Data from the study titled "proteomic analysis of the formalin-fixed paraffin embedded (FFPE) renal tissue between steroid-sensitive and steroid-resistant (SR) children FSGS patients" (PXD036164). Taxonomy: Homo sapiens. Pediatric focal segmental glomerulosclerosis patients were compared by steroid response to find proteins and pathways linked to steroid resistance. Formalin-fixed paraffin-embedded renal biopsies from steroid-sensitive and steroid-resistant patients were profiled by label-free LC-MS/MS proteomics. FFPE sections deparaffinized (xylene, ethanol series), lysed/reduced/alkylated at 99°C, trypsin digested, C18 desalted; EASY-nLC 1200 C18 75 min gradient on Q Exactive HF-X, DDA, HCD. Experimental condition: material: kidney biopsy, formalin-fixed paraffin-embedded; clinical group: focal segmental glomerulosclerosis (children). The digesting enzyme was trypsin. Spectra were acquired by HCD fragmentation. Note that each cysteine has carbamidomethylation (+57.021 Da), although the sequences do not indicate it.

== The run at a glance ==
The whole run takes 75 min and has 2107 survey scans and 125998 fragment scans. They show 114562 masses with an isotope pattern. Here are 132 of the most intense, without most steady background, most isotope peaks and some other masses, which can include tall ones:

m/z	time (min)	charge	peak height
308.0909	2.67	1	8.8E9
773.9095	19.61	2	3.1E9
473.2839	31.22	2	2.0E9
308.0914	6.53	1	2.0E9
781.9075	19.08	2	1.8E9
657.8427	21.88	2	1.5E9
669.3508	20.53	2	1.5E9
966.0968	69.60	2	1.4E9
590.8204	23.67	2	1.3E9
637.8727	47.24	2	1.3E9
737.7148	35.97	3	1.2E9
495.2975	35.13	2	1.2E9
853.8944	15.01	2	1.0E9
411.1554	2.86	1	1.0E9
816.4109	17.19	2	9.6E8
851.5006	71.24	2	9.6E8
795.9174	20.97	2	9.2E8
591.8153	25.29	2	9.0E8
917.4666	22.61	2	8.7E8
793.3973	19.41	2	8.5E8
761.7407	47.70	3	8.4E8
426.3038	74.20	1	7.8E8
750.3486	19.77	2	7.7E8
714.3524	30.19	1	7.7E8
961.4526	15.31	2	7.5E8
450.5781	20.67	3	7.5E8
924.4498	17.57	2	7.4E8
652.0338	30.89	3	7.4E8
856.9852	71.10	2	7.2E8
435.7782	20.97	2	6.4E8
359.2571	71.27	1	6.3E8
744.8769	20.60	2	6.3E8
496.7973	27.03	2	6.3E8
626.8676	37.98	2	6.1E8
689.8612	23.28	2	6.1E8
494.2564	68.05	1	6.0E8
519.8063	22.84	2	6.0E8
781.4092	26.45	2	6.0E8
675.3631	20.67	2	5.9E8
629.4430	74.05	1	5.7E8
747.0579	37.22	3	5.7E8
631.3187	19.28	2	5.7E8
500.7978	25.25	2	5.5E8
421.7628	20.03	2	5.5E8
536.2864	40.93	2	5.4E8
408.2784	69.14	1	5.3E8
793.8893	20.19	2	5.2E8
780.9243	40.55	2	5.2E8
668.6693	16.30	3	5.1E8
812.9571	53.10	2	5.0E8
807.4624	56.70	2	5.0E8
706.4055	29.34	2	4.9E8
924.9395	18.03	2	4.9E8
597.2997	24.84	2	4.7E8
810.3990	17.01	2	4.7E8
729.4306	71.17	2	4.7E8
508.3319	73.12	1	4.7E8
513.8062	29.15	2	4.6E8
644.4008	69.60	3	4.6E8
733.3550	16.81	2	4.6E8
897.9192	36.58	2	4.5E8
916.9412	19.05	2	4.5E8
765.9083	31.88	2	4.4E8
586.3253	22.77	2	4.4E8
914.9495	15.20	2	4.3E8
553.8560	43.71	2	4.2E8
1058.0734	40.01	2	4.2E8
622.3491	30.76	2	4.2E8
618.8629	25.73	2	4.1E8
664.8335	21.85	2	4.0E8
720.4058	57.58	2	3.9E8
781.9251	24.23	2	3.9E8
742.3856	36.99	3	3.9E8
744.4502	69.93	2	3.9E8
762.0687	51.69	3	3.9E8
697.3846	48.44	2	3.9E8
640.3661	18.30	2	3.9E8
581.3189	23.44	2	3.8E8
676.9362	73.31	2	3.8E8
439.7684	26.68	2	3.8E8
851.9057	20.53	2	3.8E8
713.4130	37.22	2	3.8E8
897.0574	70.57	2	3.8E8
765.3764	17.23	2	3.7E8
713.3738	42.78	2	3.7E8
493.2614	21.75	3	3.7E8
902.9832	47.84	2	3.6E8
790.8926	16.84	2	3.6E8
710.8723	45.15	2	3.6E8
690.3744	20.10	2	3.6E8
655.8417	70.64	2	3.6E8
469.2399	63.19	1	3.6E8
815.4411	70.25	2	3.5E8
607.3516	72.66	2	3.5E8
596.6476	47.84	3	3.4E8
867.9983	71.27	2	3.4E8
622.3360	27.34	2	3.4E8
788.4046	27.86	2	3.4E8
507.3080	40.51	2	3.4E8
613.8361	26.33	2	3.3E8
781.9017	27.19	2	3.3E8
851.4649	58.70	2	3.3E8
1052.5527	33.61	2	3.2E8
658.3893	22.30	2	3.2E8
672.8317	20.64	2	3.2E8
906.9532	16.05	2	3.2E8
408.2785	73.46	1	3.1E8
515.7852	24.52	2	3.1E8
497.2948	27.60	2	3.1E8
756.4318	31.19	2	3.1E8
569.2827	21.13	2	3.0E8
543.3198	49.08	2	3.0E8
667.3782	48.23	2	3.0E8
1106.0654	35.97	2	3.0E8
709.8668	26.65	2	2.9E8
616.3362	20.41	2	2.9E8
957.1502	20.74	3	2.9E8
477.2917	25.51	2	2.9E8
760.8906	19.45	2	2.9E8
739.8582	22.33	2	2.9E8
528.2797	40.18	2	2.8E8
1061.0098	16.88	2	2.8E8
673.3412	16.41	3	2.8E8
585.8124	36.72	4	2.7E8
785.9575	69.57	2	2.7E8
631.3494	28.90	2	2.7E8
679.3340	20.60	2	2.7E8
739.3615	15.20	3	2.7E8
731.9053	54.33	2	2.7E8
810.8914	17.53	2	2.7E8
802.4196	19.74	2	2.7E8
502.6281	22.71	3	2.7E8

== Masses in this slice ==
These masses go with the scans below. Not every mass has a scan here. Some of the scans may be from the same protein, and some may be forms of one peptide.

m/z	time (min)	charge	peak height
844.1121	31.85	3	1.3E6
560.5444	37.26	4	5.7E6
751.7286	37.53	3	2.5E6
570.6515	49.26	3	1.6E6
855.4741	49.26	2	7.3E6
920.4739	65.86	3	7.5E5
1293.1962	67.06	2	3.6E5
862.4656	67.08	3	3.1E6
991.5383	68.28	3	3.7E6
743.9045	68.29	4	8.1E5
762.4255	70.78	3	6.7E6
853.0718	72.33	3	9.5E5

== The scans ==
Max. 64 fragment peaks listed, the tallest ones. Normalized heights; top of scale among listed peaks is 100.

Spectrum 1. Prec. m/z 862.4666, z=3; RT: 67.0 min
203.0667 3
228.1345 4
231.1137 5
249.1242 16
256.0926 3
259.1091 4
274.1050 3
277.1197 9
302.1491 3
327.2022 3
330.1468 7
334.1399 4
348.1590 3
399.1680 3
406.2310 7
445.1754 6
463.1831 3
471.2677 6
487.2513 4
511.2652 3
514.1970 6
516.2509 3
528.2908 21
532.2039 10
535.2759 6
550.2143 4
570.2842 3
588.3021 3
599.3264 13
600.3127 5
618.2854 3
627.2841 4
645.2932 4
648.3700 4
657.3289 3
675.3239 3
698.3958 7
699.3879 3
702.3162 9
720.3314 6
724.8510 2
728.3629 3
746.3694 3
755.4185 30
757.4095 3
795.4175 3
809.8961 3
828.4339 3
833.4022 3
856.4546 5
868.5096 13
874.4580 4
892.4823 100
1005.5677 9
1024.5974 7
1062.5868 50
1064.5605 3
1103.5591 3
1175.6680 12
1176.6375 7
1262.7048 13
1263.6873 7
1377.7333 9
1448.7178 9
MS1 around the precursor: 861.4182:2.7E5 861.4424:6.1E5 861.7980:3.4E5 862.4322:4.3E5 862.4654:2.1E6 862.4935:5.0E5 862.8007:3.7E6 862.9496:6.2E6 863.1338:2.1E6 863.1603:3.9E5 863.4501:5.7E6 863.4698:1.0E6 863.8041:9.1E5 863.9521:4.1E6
What it could be:
  GGYDVEIK[+14.0157]NITDELGVLGVAGPQAR | 20%
  GGYDVE[+14.0157]IKNITDELGVLGVAGPQAR | 5%
  GGYD[+14.0157]VEIKNITDELGVLGVAGPQAR | 5%
Positional isomers that this scan does not fully resolve.
Source protein: Dimethylglycine dehydrogenase, mitochondrial (DMGDH, Q9UI17), if the peptide is right
Marked peaks for the leading candidate:
203.0667 3 n/a
228.1345 4 int(GVA)
231.1137 5 n/a
249.1242 16 n/a
256.0926 3 n/a
259.1091 4 n/a
274.1050 3 n/a
277.1197 9 n/a
302.1491 3 n/a
327.2022 3 int(GVLG)
330.1468 7 n/a
334.1399 4 n/a
348.1590 3 n/a
399.1680 3 n/a
406.2310 7 n/a
445.1754 6 n/a
463.1831 3 n/a
471.2677 6 y4
487.2513 4 n/a
511.2652 3 y5-NH3
514.1970 6 n/a
516.2509 3 n/a
528.2908 21 y5
532.2039 10 n/a
535.2759 6 n/a
550.2143 4 n/a
570.2842 3 n/a
588.3021 3 n/a
599.3264 13 y6
600.3127 5 n/a
618.2854 3 n/a
627.2841 4 n/a
645.2932 4 n/a
648.3700 4 n/a
657.3289 3 n/a
675.3239 3 n/a
698.3958 7 y7
699.3879 3 n/a
702.3162 9 n/a
720.3314 6 n/a
724.8510 2 b13++
728.3629 3 n/a
746.3694 3 n/a
755.4185 30 y8
757.4095 3 n/a
795.4175 3 n/a
809.8961 3 b15++
828.4339 3 n/a
833.4022 3 n/a
856.4546 5 parent-H2O+++
868.5096 13 y9
874.4580 4 n/a
892.4823 100 n/a
1005.5677 9 n/a
1024.5974 7 y11
1062.5868 50 n/a
1064.5605 3 n/a
1103.5591 3 b10
1175.6680 12 n/a
1176.6375 7 n/a
1262.7048 13 n/a
1263.6873 7 n/a
1377.7333 9 n/a
1448.7178 9 n/a

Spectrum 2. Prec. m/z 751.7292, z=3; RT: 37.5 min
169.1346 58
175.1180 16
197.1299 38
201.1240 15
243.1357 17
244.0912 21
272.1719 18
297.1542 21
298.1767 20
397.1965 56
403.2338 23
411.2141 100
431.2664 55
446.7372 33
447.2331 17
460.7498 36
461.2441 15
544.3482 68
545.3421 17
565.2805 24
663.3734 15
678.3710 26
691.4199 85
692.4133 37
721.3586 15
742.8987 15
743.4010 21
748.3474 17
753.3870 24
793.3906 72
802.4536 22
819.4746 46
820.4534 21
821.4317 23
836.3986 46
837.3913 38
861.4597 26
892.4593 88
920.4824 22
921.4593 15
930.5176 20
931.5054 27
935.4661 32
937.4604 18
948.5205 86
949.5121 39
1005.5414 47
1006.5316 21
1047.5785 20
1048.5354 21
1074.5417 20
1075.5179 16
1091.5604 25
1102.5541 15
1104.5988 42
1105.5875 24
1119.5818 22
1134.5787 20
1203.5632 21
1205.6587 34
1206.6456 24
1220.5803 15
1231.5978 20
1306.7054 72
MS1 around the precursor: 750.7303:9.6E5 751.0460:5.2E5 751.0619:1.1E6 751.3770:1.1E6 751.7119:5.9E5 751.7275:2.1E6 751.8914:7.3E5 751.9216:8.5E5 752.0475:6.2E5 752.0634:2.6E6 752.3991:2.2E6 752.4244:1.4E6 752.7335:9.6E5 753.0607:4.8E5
What it could be:
  LGEHNIEVLEGNE[+14.0157]QFINAAK[+14.0157] | 25%
  LGEHNIEVLE[+14.0157]GNE[+14.0157]QFINAAK | 15%
Positional isomers that this scan does not fully resolve.
Source protein: Serine protease 1 (PRSS1, P07477) (or a close relative), if the peptide is right
Marked peaks for the leading candidate:
169.1346 58 n/a
175.1180 16 n/a
197.1299 38 n/a
201.1240 15 n/a
243.1357 17 n/a
244.0912 21 n/a
272.1719 18 n/a
297.1542 21 n/a
298.1767 20 n/a
397.1965 56 b7++
403.2338 23 y7++
411.2141 100 n/a
431.2664 55 n/a
446.7372 33 b8++
447.2331 17 n/a
460.7498 36 n/a
461.2441 15 n/a
544.3482 68 n/a
545.3421 17 n/a
565.2805 24 n/a
663.3734 15 n/a
678.3710 26 n/a
691.4199 85 n/a
692.4133 37 n/a
721.3586 15 n/a
742.8987 15 n/a
743.4010 21 n/a
748.3474 17 n/a
753.3870 24 n/a
793.3906 72 b7
802.4536 22 n/a
819.4746 46 n/a
820.4534 21 n/a
821.4317 23 n/a
836.3986 46 n/a
837.3913 38 n/a
861.4597 26 n/a
892.4593 88 b8
920.4824 22 n/a
921.4593 15 n/a
930.5176 20 y8-H2O
931.5054 27 y8-NH3
935.4661 32 n/a
937.4604 18 n/a
948.5205 86 y8
949.5121 39 n/a
1005.5414 47 b9
1006.5316 21 n/a
1047.5785 20 n/a
1048.5354 21 n/a
1074.5417 20 n/a
1075.5179 16 n/a
1091.5604 25 n/a
1102.5541 15 y10-NH3
1104.5988 42 n/a
1105.5875 24 n/a
1119.5818 22 y10
1134.5787 20 b10
1203.5632 21 n/a
1205.6587 34 n/a
1206.6456 24 n/a
1220.5803 15 n/a
1231.5978 20 y11-NH3
1306.7054 72 n/a

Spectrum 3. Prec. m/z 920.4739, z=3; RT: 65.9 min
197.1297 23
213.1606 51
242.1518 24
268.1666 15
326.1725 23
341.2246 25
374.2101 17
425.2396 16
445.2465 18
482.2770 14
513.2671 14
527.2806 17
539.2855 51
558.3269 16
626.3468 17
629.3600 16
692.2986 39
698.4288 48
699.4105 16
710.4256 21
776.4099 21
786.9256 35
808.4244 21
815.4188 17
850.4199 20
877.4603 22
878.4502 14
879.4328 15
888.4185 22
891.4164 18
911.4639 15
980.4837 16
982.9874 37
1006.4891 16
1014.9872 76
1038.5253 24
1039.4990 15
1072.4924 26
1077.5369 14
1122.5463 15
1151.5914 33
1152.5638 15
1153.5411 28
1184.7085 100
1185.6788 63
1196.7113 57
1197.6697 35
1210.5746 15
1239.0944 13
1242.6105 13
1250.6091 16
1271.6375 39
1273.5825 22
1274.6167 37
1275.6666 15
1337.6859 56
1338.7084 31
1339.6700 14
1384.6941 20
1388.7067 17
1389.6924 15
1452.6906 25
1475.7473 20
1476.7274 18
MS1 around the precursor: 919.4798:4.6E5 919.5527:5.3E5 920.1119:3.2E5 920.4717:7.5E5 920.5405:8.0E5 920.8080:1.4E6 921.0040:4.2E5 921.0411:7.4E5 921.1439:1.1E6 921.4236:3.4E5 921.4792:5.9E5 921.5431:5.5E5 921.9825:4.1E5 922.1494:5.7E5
What it could be:
  VLAGLYNPGDGHIDPYSLTM[+15.9949]ALAAGAR | 90%
Source protein: Dimethylglycine dehydrogenase, mitochondrial (DMGDH, Q9UI17)
Marked peaks:
197.1297 23 n/a
213.1606 51 b2
242.1518 24 n/a
268.1666 15 n/a
326.1725 23 n/a
341.2246 25 b4
374.2101 17 y4
425.2396 16 n/a
445.2465 18 y5
482.2770 14 n/a
513.2671 14 n/a
527.2806 17 n/a
539.2855 51 y11++
558.3269 16 y6
626.3468 17 n/a
629.3600 16 y7
692.2986 39 n/a
698.4288 48 n/a
699.4105 16 n/a
710.4256 21 n/a
776.4099 21 y8
786.9256 35 n/a
808.4244 21 n/a
815.4188 17 n/a
850.4199 20 n/a
877.4603 22 y9
878.4502 14 n/a
879.4328 15 n/a
888.4185 22 n/a
891.4164 18 n/a
911.4639 15 n/a
980.4837 16 n/a
982.9874 37 y20-CH4SO++
1006.4891 16 y20-NH3++
1014.9872 76 y20++
1038.5253 24 n/a
1039.4990 15 b11-H2O
1072.4924 26 n/a
1077.5369 14 n/a
1122.5463 15 n/a
1151.5914 33 n/a
1152.5638 15 n/a
1153.5411 28 y22++
1184.7085 100 n/a
1185.6788 63 n/a
1196.7113 57 n/a
1197.6697 35 n/a
1210.5746 15 n/a
1239.0944 13 n/a
1242.6105 13 n/a
1250.6091 16 n/a
1271.6375 39 n/a
1273.5825 22 n/a
1274.6167 37 n/a
1275.6666 15 n/a
1337.6859 56 y13
1338.7084 31 n/a
1339.6700 14 n/a
1384.6941 20 n/a
1388.7067 17 y14-CH4SO
1389.6924 15 n/a
1452.6906 25 y14
1475.7473 20 n/a
1476.7274 18 n/a

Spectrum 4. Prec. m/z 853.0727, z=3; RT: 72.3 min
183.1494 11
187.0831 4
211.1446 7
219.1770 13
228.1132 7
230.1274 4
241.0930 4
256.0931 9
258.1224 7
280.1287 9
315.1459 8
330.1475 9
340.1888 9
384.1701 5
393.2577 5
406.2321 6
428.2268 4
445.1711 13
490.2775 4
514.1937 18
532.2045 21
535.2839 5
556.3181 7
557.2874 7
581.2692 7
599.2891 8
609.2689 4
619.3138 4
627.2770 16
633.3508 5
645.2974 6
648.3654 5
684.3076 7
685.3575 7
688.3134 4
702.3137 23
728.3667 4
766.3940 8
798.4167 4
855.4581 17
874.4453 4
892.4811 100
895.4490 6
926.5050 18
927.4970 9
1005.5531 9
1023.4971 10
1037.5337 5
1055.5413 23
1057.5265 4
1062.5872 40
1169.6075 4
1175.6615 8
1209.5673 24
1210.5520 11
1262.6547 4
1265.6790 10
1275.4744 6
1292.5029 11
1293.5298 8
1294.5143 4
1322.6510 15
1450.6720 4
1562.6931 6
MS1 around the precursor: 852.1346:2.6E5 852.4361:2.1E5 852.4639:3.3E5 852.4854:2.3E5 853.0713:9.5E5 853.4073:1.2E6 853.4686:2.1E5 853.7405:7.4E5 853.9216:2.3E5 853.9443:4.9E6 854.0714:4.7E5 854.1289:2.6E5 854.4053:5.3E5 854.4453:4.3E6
What it could be:
  AWGLEMNCDTNPLEAGLEYFVK | 99%
Source protein: Dimethylglycine dehydrogenase, mitochondrial (DMGDH, Q9UI17)
Marked peaks:
183.1494 11 n/a
187.0831 4 n/a
211.1446 7 n/a
219.1770 13 n/a
228.1132 7 n/a
230.1274 4 a2
241.0930 4 n/a
256.0931 9 n/a
258.1224 7 b2
280.1287 9 n/a
315.1459 8 b3
330.1475 9 n/a
340.1888 9 int(PLE)
384.1701 5 n/a
393.2577 5 n/a
406.2321 6 n/a
428.2268 4 b4
445.1711 13 n/a
490.2775 4 n/a
514.1937 18 n/a
532.2045 21 n/a
535.2839 5 n/a
556.3181 7 y4
557.2874 7 n/a
581.2692 7 n/a
599.2891 8 n/a
609.2689 4 n/a
619.3138 4 n/a
627.2770 16 n/a
633.3508 5 y11++
645.2974 6 n/a
648.3654 5 n/a
684.3076 7 n/a
685.3575 7 y5
688.3134 4 b6
702.3137 23 n/a
728.3667 4 n/a
766.3940 8 n/a
798.4167 4 y14++
855.4581 17 y7
874.4453 4 n/a
892.4811 100 n/a
895.4490 6 n/a
926.5050 18 y8
927.4970 9 n/a
1005.5531 9 n/a
1023.4971 10 n/a
1037.5337 5 y9-H2O
1055.5413 23 y9
1057.5265 4 n/a
1062.5872 40 n/a
1169.6075 4 n/a
1175.6615 8 n/a
1209.5673 24 n/a
1210.5520 11 n/a
1262.6547 4 n/a
1265.6790 10 y11
1275.4744 6 b11-NH3
1292.5029 11 b11
1293.5298 8 n/a
1294.5143 4 n/a
1322.6510 15 n/a
1450.6720 4 n/a
1562.6931 6 n/a

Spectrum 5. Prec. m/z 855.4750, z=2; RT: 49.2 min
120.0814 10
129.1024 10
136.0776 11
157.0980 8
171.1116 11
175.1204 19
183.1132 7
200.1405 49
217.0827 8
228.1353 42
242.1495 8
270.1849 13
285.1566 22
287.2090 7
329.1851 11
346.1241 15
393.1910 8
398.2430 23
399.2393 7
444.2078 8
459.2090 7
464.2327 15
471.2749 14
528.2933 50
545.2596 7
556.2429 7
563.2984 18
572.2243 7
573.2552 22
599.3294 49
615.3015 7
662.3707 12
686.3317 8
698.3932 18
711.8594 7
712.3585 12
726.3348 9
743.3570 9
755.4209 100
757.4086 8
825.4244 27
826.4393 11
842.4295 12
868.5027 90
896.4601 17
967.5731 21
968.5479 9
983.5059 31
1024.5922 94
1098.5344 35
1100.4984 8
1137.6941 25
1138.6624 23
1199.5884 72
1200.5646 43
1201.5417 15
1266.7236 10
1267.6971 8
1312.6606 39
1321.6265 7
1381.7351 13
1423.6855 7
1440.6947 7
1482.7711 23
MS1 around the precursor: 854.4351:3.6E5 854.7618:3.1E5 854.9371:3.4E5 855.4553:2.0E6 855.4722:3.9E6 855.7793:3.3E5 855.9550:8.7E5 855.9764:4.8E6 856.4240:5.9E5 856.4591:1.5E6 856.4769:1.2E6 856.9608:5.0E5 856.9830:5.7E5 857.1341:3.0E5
What it could be:
  NITDELGVLGVAGPQAR | 99%
Source protein: Dimethylglycine dehydrogenase, mitochondrial (DMGDH, Q9UI17)
Marked peaks:
120.0814 10 n/a
129.1024 10 int(GV-CO)
136.0776 11 n/a
157.0980 8 int(GV)
171.1116 11 n/a
175.1204 19 y1
183.1132 7 n/a
200.1405 49 a2
217.0827 8 int(TD)
228.1353 42 b2
242.1495 8 n/a
270.1849 13 n/a
285.1566 22 int(GVAG)
287.2090 7 n/a
329.1851 11 b3
346.1241 15 int(TDE)
393.1910 8 n/a
398.2430 23 n/a
399.2393 7 n/a
444.2078 8 b4
459.2090 7 int(ITDE)
464.2327 15 n/a
471.2749 14 y4
528.2933 50 y5
545.2596 7 a5
556.2429 7 n/a
563.2984 18 n/a
572.2243 7 n/a
573.2552 22 b5
599.3294 49 y6
615.3015 7 n/a
662.3707 12 n/a
686.3317 8 b6
698.3932 18 y7
711.8594 7 n/a
712.3585 12 n/a
726.3348 9 b7-NH3
743.3570 9 b7
755.4209 100 y8
757.4086 8 n/a
825.4244 27 n/a
826.4393 11 n/a
842.4295 12 b8
868.5027 90 y9
896.4601 17 n/a
967.5731 21 y10
968.5479 9 n/a
983.5059 31 n/a
1024.5922 94 y11
1098.5344 35 n/a
1100.4984 8 n/a
1137.6941 25 y12
1138.6624 23 n/a
1199.5884 72 n/a
1200.5646 43 n/a
1201.5417 15 n/a
1266.7236 10 y13
1267.6971 8 n/a
1312.6606 39 n/a
1321.6265 7 n/a
1381.7351 13 y14
1423.6855 7 n/a
1440.6947 7 n/a
1482.7711 23 y15
Further peaks fit a co-eluting peptide: IGVQLTDSAYVVASMR [z=2] - b3 270.1849, y3 393.1910, b4 398.2430, y4 464.2327, y5 563.2984, y6 662.3707, y9 983.5059, y10 1098.5344, y12 1312.6606

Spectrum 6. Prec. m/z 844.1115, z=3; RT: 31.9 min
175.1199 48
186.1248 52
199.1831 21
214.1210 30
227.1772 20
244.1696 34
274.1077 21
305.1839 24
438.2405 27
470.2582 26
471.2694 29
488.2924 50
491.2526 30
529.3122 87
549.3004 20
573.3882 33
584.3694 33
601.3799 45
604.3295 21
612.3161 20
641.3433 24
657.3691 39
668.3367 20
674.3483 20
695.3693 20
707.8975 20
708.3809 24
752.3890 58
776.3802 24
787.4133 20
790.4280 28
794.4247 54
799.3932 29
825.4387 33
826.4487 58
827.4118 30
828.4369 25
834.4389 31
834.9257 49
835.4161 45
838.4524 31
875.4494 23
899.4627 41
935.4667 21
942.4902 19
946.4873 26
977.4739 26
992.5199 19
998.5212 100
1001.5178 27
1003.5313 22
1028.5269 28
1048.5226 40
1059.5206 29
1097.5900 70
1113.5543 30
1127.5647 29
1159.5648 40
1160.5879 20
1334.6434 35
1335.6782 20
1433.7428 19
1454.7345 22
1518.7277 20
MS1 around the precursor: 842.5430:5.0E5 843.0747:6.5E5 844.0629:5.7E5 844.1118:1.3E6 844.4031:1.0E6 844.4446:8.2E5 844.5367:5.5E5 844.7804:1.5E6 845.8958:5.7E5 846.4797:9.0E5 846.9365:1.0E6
What it could be:
  LYEK[+14.0157]LEEETGQVVGFHQPGSIR | 60%
  LYE[+14.0157]KLEEETGQVVGFHQPGSIR | 20%
Positional isomers that this scan does not fully resolve.
Source protein: Dimethylglycine dehydrogenase, mitochondrial (DMGDH, Q9UI17)
Marked peaks for the leading candidate:
175.1199 48 y1
186.1248 52 n/a
199.1831 21 n/a
214.1210 30 n/a
227.1772 20 n/a
244.1696 34 n/a
274.1077 21 n/a
305.1839 24 n/a
438.2405 27 n/a
470.2582 26 n/a
471.2694 29 n/a
488.2924 50 n/a
491.2526 30 y9-NH3++
529.3122 87 y5
549.3004 20 y10++
573.3882 33 n/a
584.3694 33 n/a
601.3799 45 n/a
604.3295 21 n/a
612.3161 20 n/a
641.3433 24 n/a
657.3691 39 y6
668.3367 20 n/a
674.3483 20 n/a
695.3693 20 n/a
707.8975 20 n/a
708.3809 24 n/a
752.3890 58 n/a
776.3802 24 n/a
787.4133 20 n/a
790.4280 28 b6
794.4247 54 y7
799.3932 29 n/a
825.4387 33 n/a
826.4487 58 n/a
827.4118 30 n/a
828.4369 25 n/a
834.4389 31 n/a
834.9257 49 n/a
835.4161 45 n/a
838.4524 31 n/a
875.4494 23 n/a
899.4627 41 n/a
935.4667 21 y17++
942.4902 19 n/a
946.4873 26 n/a
977.4739 26 n/a
992.5199 19 n/a
998.5212 100 y9
1001.5178 27 b17++
1003.5313 22 n/a
1028.5269 28 n/a
1048.5226 40 b8
1059.5206 29 n/a
1097.5900 70 y10
1113.5543 30 b20-NH3++
1127.5647 29 y20++
1159.5648 40 n/a
1160.5879 20 n/a
1334.6434 35 b11
1335.6782 20 n/a
1433.7428 19 b12
1454.7345 22 n/a
1518.7277 20 n/a

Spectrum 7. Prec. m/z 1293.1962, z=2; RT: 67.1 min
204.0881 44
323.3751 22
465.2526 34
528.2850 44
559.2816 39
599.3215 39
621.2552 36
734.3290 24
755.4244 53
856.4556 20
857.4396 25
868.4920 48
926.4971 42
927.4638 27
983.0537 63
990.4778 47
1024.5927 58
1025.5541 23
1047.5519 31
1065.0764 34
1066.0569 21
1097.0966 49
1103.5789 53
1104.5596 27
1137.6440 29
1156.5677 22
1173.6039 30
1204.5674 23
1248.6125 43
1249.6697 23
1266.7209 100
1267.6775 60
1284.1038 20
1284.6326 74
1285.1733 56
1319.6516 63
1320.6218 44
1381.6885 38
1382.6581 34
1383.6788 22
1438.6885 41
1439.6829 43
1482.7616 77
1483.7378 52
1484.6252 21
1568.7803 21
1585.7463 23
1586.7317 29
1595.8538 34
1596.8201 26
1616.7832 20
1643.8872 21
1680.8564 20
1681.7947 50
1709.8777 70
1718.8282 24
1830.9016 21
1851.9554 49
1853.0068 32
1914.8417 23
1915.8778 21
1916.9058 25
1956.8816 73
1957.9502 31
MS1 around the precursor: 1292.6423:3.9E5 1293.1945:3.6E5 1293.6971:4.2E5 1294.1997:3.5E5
What it could be:
  GGYDVEIK[+14.0157]NITDELGVLGVAGPQAR | 40%
Source protein: Dimethylglycine dehydrogenase, mitochondrial (DMGDH, Q9UI17), if the peptide is right
Marked peaks:
204.0881 44 n/a
323.3751 22 n/a
465.2526 34 n/a
528.2850 44 y5
559.2816 39 n/a
599.3215 39 y6
621.2552 36 b6
734.3290 24 b7
755.4244 53 y8
856.4556 20 n/a
857.4396 25 n/a
868.4920 48 y9
926.4971 42 y18++
927.4638 27 n/a
983.0537 63 y19++
990.4778 47 b9
1024.5927 58 y11
1025.5541 23 n/a
1047.5519 31 n/a
1065.0764 34 n/a
1066.0569 21 n/a
1097.0966 49 y21++
1103.5789 53 b10
1104.5596 27 n/a
1137.6440 29 y12
1156.5677 22 n/a
1173.6039 30 n/a
1204.5674 23 n/a
1248.6125 43 n/a
1249.6697 23 y13-NH3
1266.7209 100 y13
1267.6775 60 n/a
1284.1038 20 n/a
1284.6326 74 n/a
1285.1733 56 n/a
1319.6516 63 b12
1320.6218 44 n/a
1381.6885 38 n/a
1382.6581 34 n/a
1383.6788 22 n/a
1438.6885 41 n/a
1439.6829 43 n/a
1482.7616 77 y15
1483.7378 52 n/a
1484.6252 21 n/a
1568.7803 21 n/a
1585.7463 23 n/a
1586.7317 29 n/a
1595.8538 34 y16
1596.8201 26 n/a
1616.7832 20 n/a
1643.8872 21 n/a
1680.8564 20 n/a
1681.7947 50 n/a
1709.8777 70 y17
1718.8282 24 n/a
1830.9016 21 b17
1851.9554 49 n/a
1853.0068 32 n/a
1914.8417 23 n/a
1915.8778 21 n/a
1916.9058 25 n/a
1956.8816 73 n/a
1957.9502 31 n/a

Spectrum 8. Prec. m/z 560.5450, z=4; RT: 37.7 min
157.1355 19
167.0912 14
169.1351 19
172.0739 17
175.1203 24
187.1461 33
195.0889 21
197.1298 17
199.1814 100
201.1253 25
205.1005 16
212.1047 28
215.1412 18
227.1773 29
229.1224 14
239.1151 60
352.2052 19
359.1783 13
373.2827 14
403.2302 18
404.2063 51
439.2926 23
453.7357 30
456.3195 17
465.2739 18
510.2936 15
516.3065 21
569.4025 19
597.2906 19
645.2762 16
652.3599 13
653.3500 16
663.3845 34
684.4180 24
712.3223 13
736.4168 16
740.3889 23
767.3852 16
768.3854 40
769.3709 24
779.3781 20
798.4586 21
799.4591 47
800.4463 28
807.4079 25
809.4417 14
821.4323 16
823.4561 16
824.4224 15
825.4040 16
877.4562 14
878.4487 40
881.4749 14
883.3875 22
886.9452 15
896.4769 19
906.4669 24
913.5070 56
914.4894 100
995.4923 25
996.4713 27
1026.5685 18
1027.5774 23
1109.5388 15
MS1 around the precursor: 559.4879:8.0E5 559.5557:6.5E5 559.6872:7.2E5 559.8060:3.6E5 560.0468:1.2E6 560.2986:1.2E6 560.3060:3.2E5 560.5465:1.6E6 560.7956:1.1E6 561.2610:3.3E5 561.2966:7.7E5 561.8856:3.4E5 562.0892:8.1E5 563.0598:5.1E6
What it could be:
  LGEHNIE[+14.0157]VLEGNEQFINAAK | 20%
  LGE[+14.0157]HNIEVLEGNEQFINAAK | 20%
Positional isomers that this scan does not fully resolve.
Source protein: Serine protease 1 (PRSS1, P07477) (or a close relative), if the peptide is right
Marked peaks for the leading candidate:
157.1355 19 n/a
167.0912 14 n/a
169.1351 19 n/a
172.0739 17 n/a
175.1203 24 n/a
187.1461 33 n/a
195.0889 21 n/a
197.1298 17 n/a
199.1814 100 n/a
201.1253 25 y2-NH3
205.1005 16 n/a
212.1047 28 n/a
215.1412 18 n/a
227.1773 29 n/a
229.1224 14 n/a
239.1151 60 n/a
352.2052 19 n/a
359.1783 13 n/a
373.2827 14 n/a
403.2302 18 y4
404.2063 51 b7++
439.2926 23 n/a
453.7357 30 b8++
456.3195 17 n/a
465.2739 18 n/a
510.2936 15 n/a
516.3065 21 y5
569.4025 19 n/a
597.2906 19 n/a
645.2762 16 n/a
652.3599 13 n/a
653.3500 16 n/a
663.3845 34 y6
684.4180 24 n/a
712.3223 13 n/a
736.4168 16 n/a
740.3889 23 n/a
767.3852 16 n/a
768.3854 40 n/a
769.3709 24 n/a
779.3781 20 n/a
798.4586 21 n/a
799.4591 47 n/a
800.4463 28 n/a
807.4079 25 b7
809.4417 14 n/a
821.4323 16 n/a
823.4561 16 n/a
824.4224 15 n/a
825.4040 16 n/a
877.4562 14 n/a
878.4487 40 n/a
881.4749 14 n/a
883.3875 22 n/a
886.9452 15 n/a
896.4769 19 n/a
906.4669 24 b8
913.5070 56 n/a
914.4894 100 n/a
995.4923 25 n/a
996.4713 27 n/a
1026.5685 18 n/a
1027.5774 23 n/a
1109.5388 15 n/a

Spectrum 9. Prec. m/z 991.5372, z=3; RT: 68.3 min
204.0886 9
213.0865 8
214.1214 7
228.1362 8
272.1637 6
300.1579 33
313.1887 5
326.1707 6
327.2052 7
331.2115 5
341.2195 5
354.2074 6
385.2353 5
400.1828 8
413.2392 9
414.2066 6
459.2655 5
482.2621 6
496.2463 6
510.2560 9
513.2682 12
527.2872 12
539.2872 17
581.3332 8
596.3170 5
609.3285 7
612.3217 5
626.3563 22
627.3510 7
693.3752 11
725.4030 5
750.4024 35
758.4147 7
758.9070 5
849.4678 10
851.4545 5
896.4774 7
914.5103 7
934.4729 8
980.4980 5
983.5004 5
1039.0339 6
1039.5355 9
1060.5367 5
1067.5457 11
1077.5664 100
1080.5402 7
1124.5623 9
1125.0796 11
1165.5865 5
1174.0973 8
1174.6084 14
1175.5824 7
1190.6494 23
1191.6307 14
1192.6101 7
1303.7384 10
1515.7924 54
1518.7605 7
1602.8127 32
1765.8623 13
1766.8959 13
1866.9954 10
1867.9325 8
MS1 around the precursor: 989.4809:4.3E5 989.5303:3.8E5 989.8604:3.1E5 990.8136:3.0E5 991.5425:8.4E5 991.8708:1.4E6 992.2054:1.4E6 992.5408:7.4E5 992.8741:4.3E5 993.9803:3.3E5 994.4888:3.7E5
What it could be:
  ADIINVVNGPITYSPDILPMVGPHQGVR | 99%
Source protein: Dimethylglycine dehydrogenase, mitochondrial (DMGDH, Q9UI17)
Marked peaks:
204.0886 9 n/a
213.0865 8 int(PD)
214.1214 7 n/a
228.1362 8 int(IN)
272.1637 6 a3
300.1579 33 b3
313.1887 5 int(NVV)
326.1707 6 int(PDI)
327.2052 7 n/a
331.2115 5 y3
341.2195 5 int(IIN)
354.2074 6 n/a
385.2353 5 n/a
400.1828 8 n/a
413.2392 9 b4
414.2066 6 n/a
459.2655 5 y4
482.2621 6 n/a
496.2463 6 n/a
510.2560 9 b5-NH3
513.2682 12 n/a
527.2872 12 b5
539.2872 17 y10++
581.3332 8 n/a
596.3170 5 y5
609.3285 7 b6-NH3
612.3217 5 n/a
626.3563 22 b6
627.3510 7 n/a
693.3752 11 y6
725.4030 5 n/a
750.4024 35 y7
758.4147 7 y14++
758.9070 5 n/a
849.4678 10 y8
851.4545 5 n/a
896.4774 7 b9
914.5103 7 n/a
934.4729 8 n/a
980.4980 5 y9
983.5004 5 n/a
1039.0339 6 y19++
1039.5355 9 y19++ isotope
1060.5367 5 y10-NH3
1067.5457 11 y20++
1077.5664 100 y10
1080.5402 7 n/a
1124.5623 9 y21++
1125.0796 11 n/a
1165.5865 5 y22-NH3++
1174.0973 8 y22++
1174.6084 14 y22++ isotope
1175.5824 7 n/a
1190.6494 23 y11
1191.6307 14 n/a
1192.6101 7 n/a
1303.7384 10 y12
1515.7924 54 y14
1518.7605 7 n/a
1602.8127 32 y15
1765.8623 13 n/a
1766.8959 13 n/a
1866.9954 10 n/a
1867.9325 8 n/a

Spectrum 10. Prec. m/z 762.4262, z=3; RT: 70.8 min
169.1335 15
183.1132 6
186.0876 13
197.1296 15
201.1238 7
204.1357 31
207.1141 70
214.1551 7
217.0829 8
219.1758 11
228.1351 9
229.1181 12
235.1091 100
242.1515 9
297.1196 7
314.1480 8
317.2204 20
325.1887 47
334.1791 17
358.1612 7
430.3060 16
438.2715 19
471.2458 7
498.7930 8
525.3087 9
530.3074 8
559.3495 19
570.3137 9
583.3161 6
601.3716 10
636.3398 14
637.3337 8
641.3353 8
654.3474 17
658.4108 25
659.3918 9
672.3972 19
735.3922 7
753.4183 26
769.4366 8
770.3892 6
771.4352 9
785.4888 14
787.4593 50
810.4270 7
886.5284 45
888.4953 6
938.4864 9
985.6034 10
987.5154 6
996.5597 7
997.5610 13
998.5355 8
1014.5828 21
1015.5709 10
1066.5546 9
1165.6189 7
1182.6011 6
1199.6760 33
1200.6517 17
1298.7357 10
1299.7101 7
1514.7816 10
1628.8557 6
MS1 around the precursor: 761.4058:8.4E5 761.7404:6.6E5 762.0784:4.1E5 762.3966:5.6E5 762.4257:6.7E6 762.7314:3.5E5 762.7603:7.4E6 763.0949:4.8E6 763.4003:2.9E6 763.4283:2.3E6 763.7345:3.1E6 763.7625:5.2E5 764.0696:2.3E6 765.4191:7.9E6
What it could be:
  AYVPVQLSEVGQQVEVELLGK | 99%
Source protein: Dimethylglycine dehydrogenase, mitochondrial (DMGDH, Q9UI17)
Marked peaks:
169.1335 15 int(VP-CO)
183.1132 6 int(LS-H2O)
186.0876 13 int(GQ)
197.1296 15 int(VP)
201.1238 7 int(LS)
204.1357 31 y2
207.1141 70 a2
214.1551 7 int(QL-CO)
217.0829 8 int(SE)
219.1758 11 n/a
228.1351 9 int(VQ)
229.1181 12 int(EV)
235.1091 100 b2
242.1515 9 int(QL)
297.1196 7 n/a
314.1480 8 int(GQQ)
317.2204 20 y3
325.1887 47 int(PVQ)
334.1791 17 b3
358.1612 7 int(EVE)
430.3060 16 y4
438.2715 19 int(PVQL)
471.2458 7 int(EVEL)
498.7930 8 y9-H2O++
525.3087 9 int(PVQLS)
530.3074 8 b5
559.3495 19 y5
570.3137 9 n/a
583.3161 6 n/a
601.3716 10 n/a
636.3398 14 n/a
637.3337 8 n/a
641.3353 8 b6-NH3
654.3474 17 int(PVQLSE)
658.4108 25 y6
659.3918 9 n/a
672.3972 19 n/a
735.3922 7 n/a
753.4183 26 b7-H2O
769.4366 8 y7-H2O
770.3892 6 n/a
771.4352 9 b7
785.4888 14 n/a
787.4593 50 y7
810.4270 7 n/a
886.5284 45 y8
888.4953 6 n/a
938.4864 9 n/a
985.6034 10 n/a
987.5154 6 b9
996.5597 7 y9-H2O
997.5610 13 y9-NH3
998.5355 8 n/a
1014.5828 21 y9
1015.5709 10 n/a
1066.5546 9 n/a
1165.6189 7 n/a
1182.6011 6 n/a
1199.6760 33 y11
1200.6517 17 n/a
1298.7357 10 y12
1299.7101 7 n/a
1514.7816 10 y14
1628.8557 6 n/a

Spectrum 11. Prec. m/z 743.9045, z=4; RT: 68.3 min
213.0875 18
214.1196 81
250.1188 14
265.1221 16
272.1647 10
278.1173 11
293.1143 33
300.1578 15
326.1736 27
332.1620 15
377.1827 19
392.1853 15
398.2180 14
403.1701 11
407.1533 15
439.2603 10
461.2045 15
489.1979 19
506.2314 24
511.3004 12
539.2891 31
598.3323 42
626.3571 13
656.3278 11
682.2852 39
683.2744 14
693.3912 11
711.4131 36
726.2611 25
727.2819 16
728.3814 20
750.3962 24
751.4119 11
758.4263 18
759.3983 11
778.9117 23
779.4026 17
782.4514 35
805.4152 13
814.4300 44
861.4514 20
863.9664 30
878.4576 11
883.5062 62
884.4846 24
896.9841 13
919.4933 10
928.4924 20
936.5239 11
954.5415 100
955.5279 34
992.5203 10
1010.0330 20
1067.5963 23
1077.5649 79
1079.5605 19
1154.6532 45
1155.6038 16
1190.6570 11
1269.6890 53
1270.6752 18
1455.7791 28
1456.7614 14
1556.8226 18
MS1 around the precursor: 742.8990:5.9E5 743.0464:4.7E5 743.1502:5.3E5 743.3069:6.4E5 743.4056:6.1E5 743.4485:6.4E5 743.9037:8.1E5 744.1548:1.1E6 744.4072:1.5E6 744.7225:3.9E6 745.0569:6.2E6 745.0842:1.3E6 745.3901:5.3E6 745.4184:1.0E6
Same neutral mass as scan 9, at another charge and at about the same time. Recurring here: that scan's b3, b6, y6, y10, y10++ and y11.
What it could be:
  ADIINVVNGPITYSPDILPMVGPHQGVR | 60%
Source protein: Dimethylglycine dehydrogenase, mitochondrial (DMGDH, Q9UI17), if the peptide is right
Marked peaks:
213.0875 18 n/a
214.1196 81 n/a
250.1188 14 n/a
265.1221 16 n/a
272.1647 10 a3
278.1173 11 n/a
293.1143 33 n/a
300.1578 15 b3
326.1736 27 n/a
332.1620 15 n/a
377.1827 19 n/a
392.1853 15 n/a
398.2180 14 n/a
403.1701 11 n/a
407.1533 15 n/a
439.2603 10 n/a
461.2045 15 n/a
489.1979 19 n/a
506.2314 24 n/a
511.3004 12 n/a
539.2891 31 y10++
598.3323 42 n/a
626.3571 13 b6
656.3278 11 n/a
682.2852 39 n/a
683.2744 14 n/a
693.3912 11 y6
711.4131 36 n/a
726.2611 25 n/a
727.2819 16 n/a
728.3814 20 n/a
750.3962 24 n/a
751.4119 11 n/a
758.4263 18 n/a
759.3983 11 n/a
778.9117 23 n/a
779.4026 17 n/a
782.4514 35 n/a
805.4152 13 n/a
814.4300 44 n/a
861.4514 20 n/a
863.9664 30 n/a
878.4576 11 n/a
883.5062 62 n/a
884.4846 24 n/a
896.9841 13 n/a
919.4933 10 n/a
928.4924 20 n/a
936.5239 11 n/a
954.5415 100 n/a
955.5279 34 n/a
992.5203 10 n/a
1010.0330 20 n/a
1067.5963 23 n/a
1077.5649 79 y10
1079.5605 19 n/a
1154.6532 45 n/a
1155.6038 16 n/a
1190.6570 11 y11
1269.6890 53 n/a
1270.6752 18 n/a
1455.7791 28 n/a
1456.7614 14 n/a
1556.8226 18 n/a
Further peaks fit a co-eluting peptide: VNYEVATWDSIATALSLNHK [z=3] - b2 214.1196, b3 377.1827, y3 398.2180, b4 506.2314, y4 511.3004, y5 598.3323, y8 883.5062, y9 954.5415, y12 1269.6890, y13 1455.7791, y14 1556.8226

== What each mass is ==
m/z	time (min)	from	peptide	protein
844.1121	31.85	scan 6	LYEK[+14.0157]LEEETGQVVGFHQPGSIR (site uncertain)	DMGDH
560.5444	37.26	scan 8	LGEHNIE[+14.0157]VLEGNEQFINAAK (only a guess)	PRSS1 (or a close relative), if the peptide is right
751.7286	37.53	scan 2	LGEHNIEVLEGNE[+14.0157]QFINAAK[+14.0157] (only a guess)	PRSS1 (or a close relative), if the peptide is right
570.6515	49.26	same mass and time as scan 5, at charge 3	NITDELGVLGVAGPQAR	DMGDH
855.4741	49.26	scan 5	NITDELGVLGVAGPQAR	DMGDH
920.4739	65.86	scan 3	VLAGLYNPGDGHIDPYSLTM[+15.9949]ALAAGAR	DMGDH
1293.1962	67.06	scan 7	GGYDVEIK[+14.0157]NITDELGVLGVAGPQAR (only a guess)	DMGDH, if the peptide is right
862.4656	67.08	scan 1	GGYDVEIK[+14.0157]NITDELGVLGVAGPQAR (only a guess)	DMGDH, if the peptide is right
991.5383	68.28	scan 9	ADIINVVNGPITYSPDILPMVGPHQGVR	DMGDH
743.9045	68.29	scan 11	ADIINVVNGPITYSPDILPMVGPHQGVR (uncertain)	DMGDH, if the peptide is right
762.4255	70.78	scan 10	AYVPVQLSEVGQQVEVELLGK	DMGDH
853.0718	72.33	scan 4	AWGLEMNCDTNPLEAGLEYFVK	DMGDH

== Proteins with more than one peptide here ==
- Scans 3, 4, 5, 6, 9 and 10: 6 peptides of Dimethylglycine dehydrogenase, mitochondrial (DMGDH, Q9UI17). These scans cover residues 115-136, 181-207, 362-389, 622-638, 726-747 and 816-836 of its 866 residues. Scans 1, 7 and 11 may belong here too.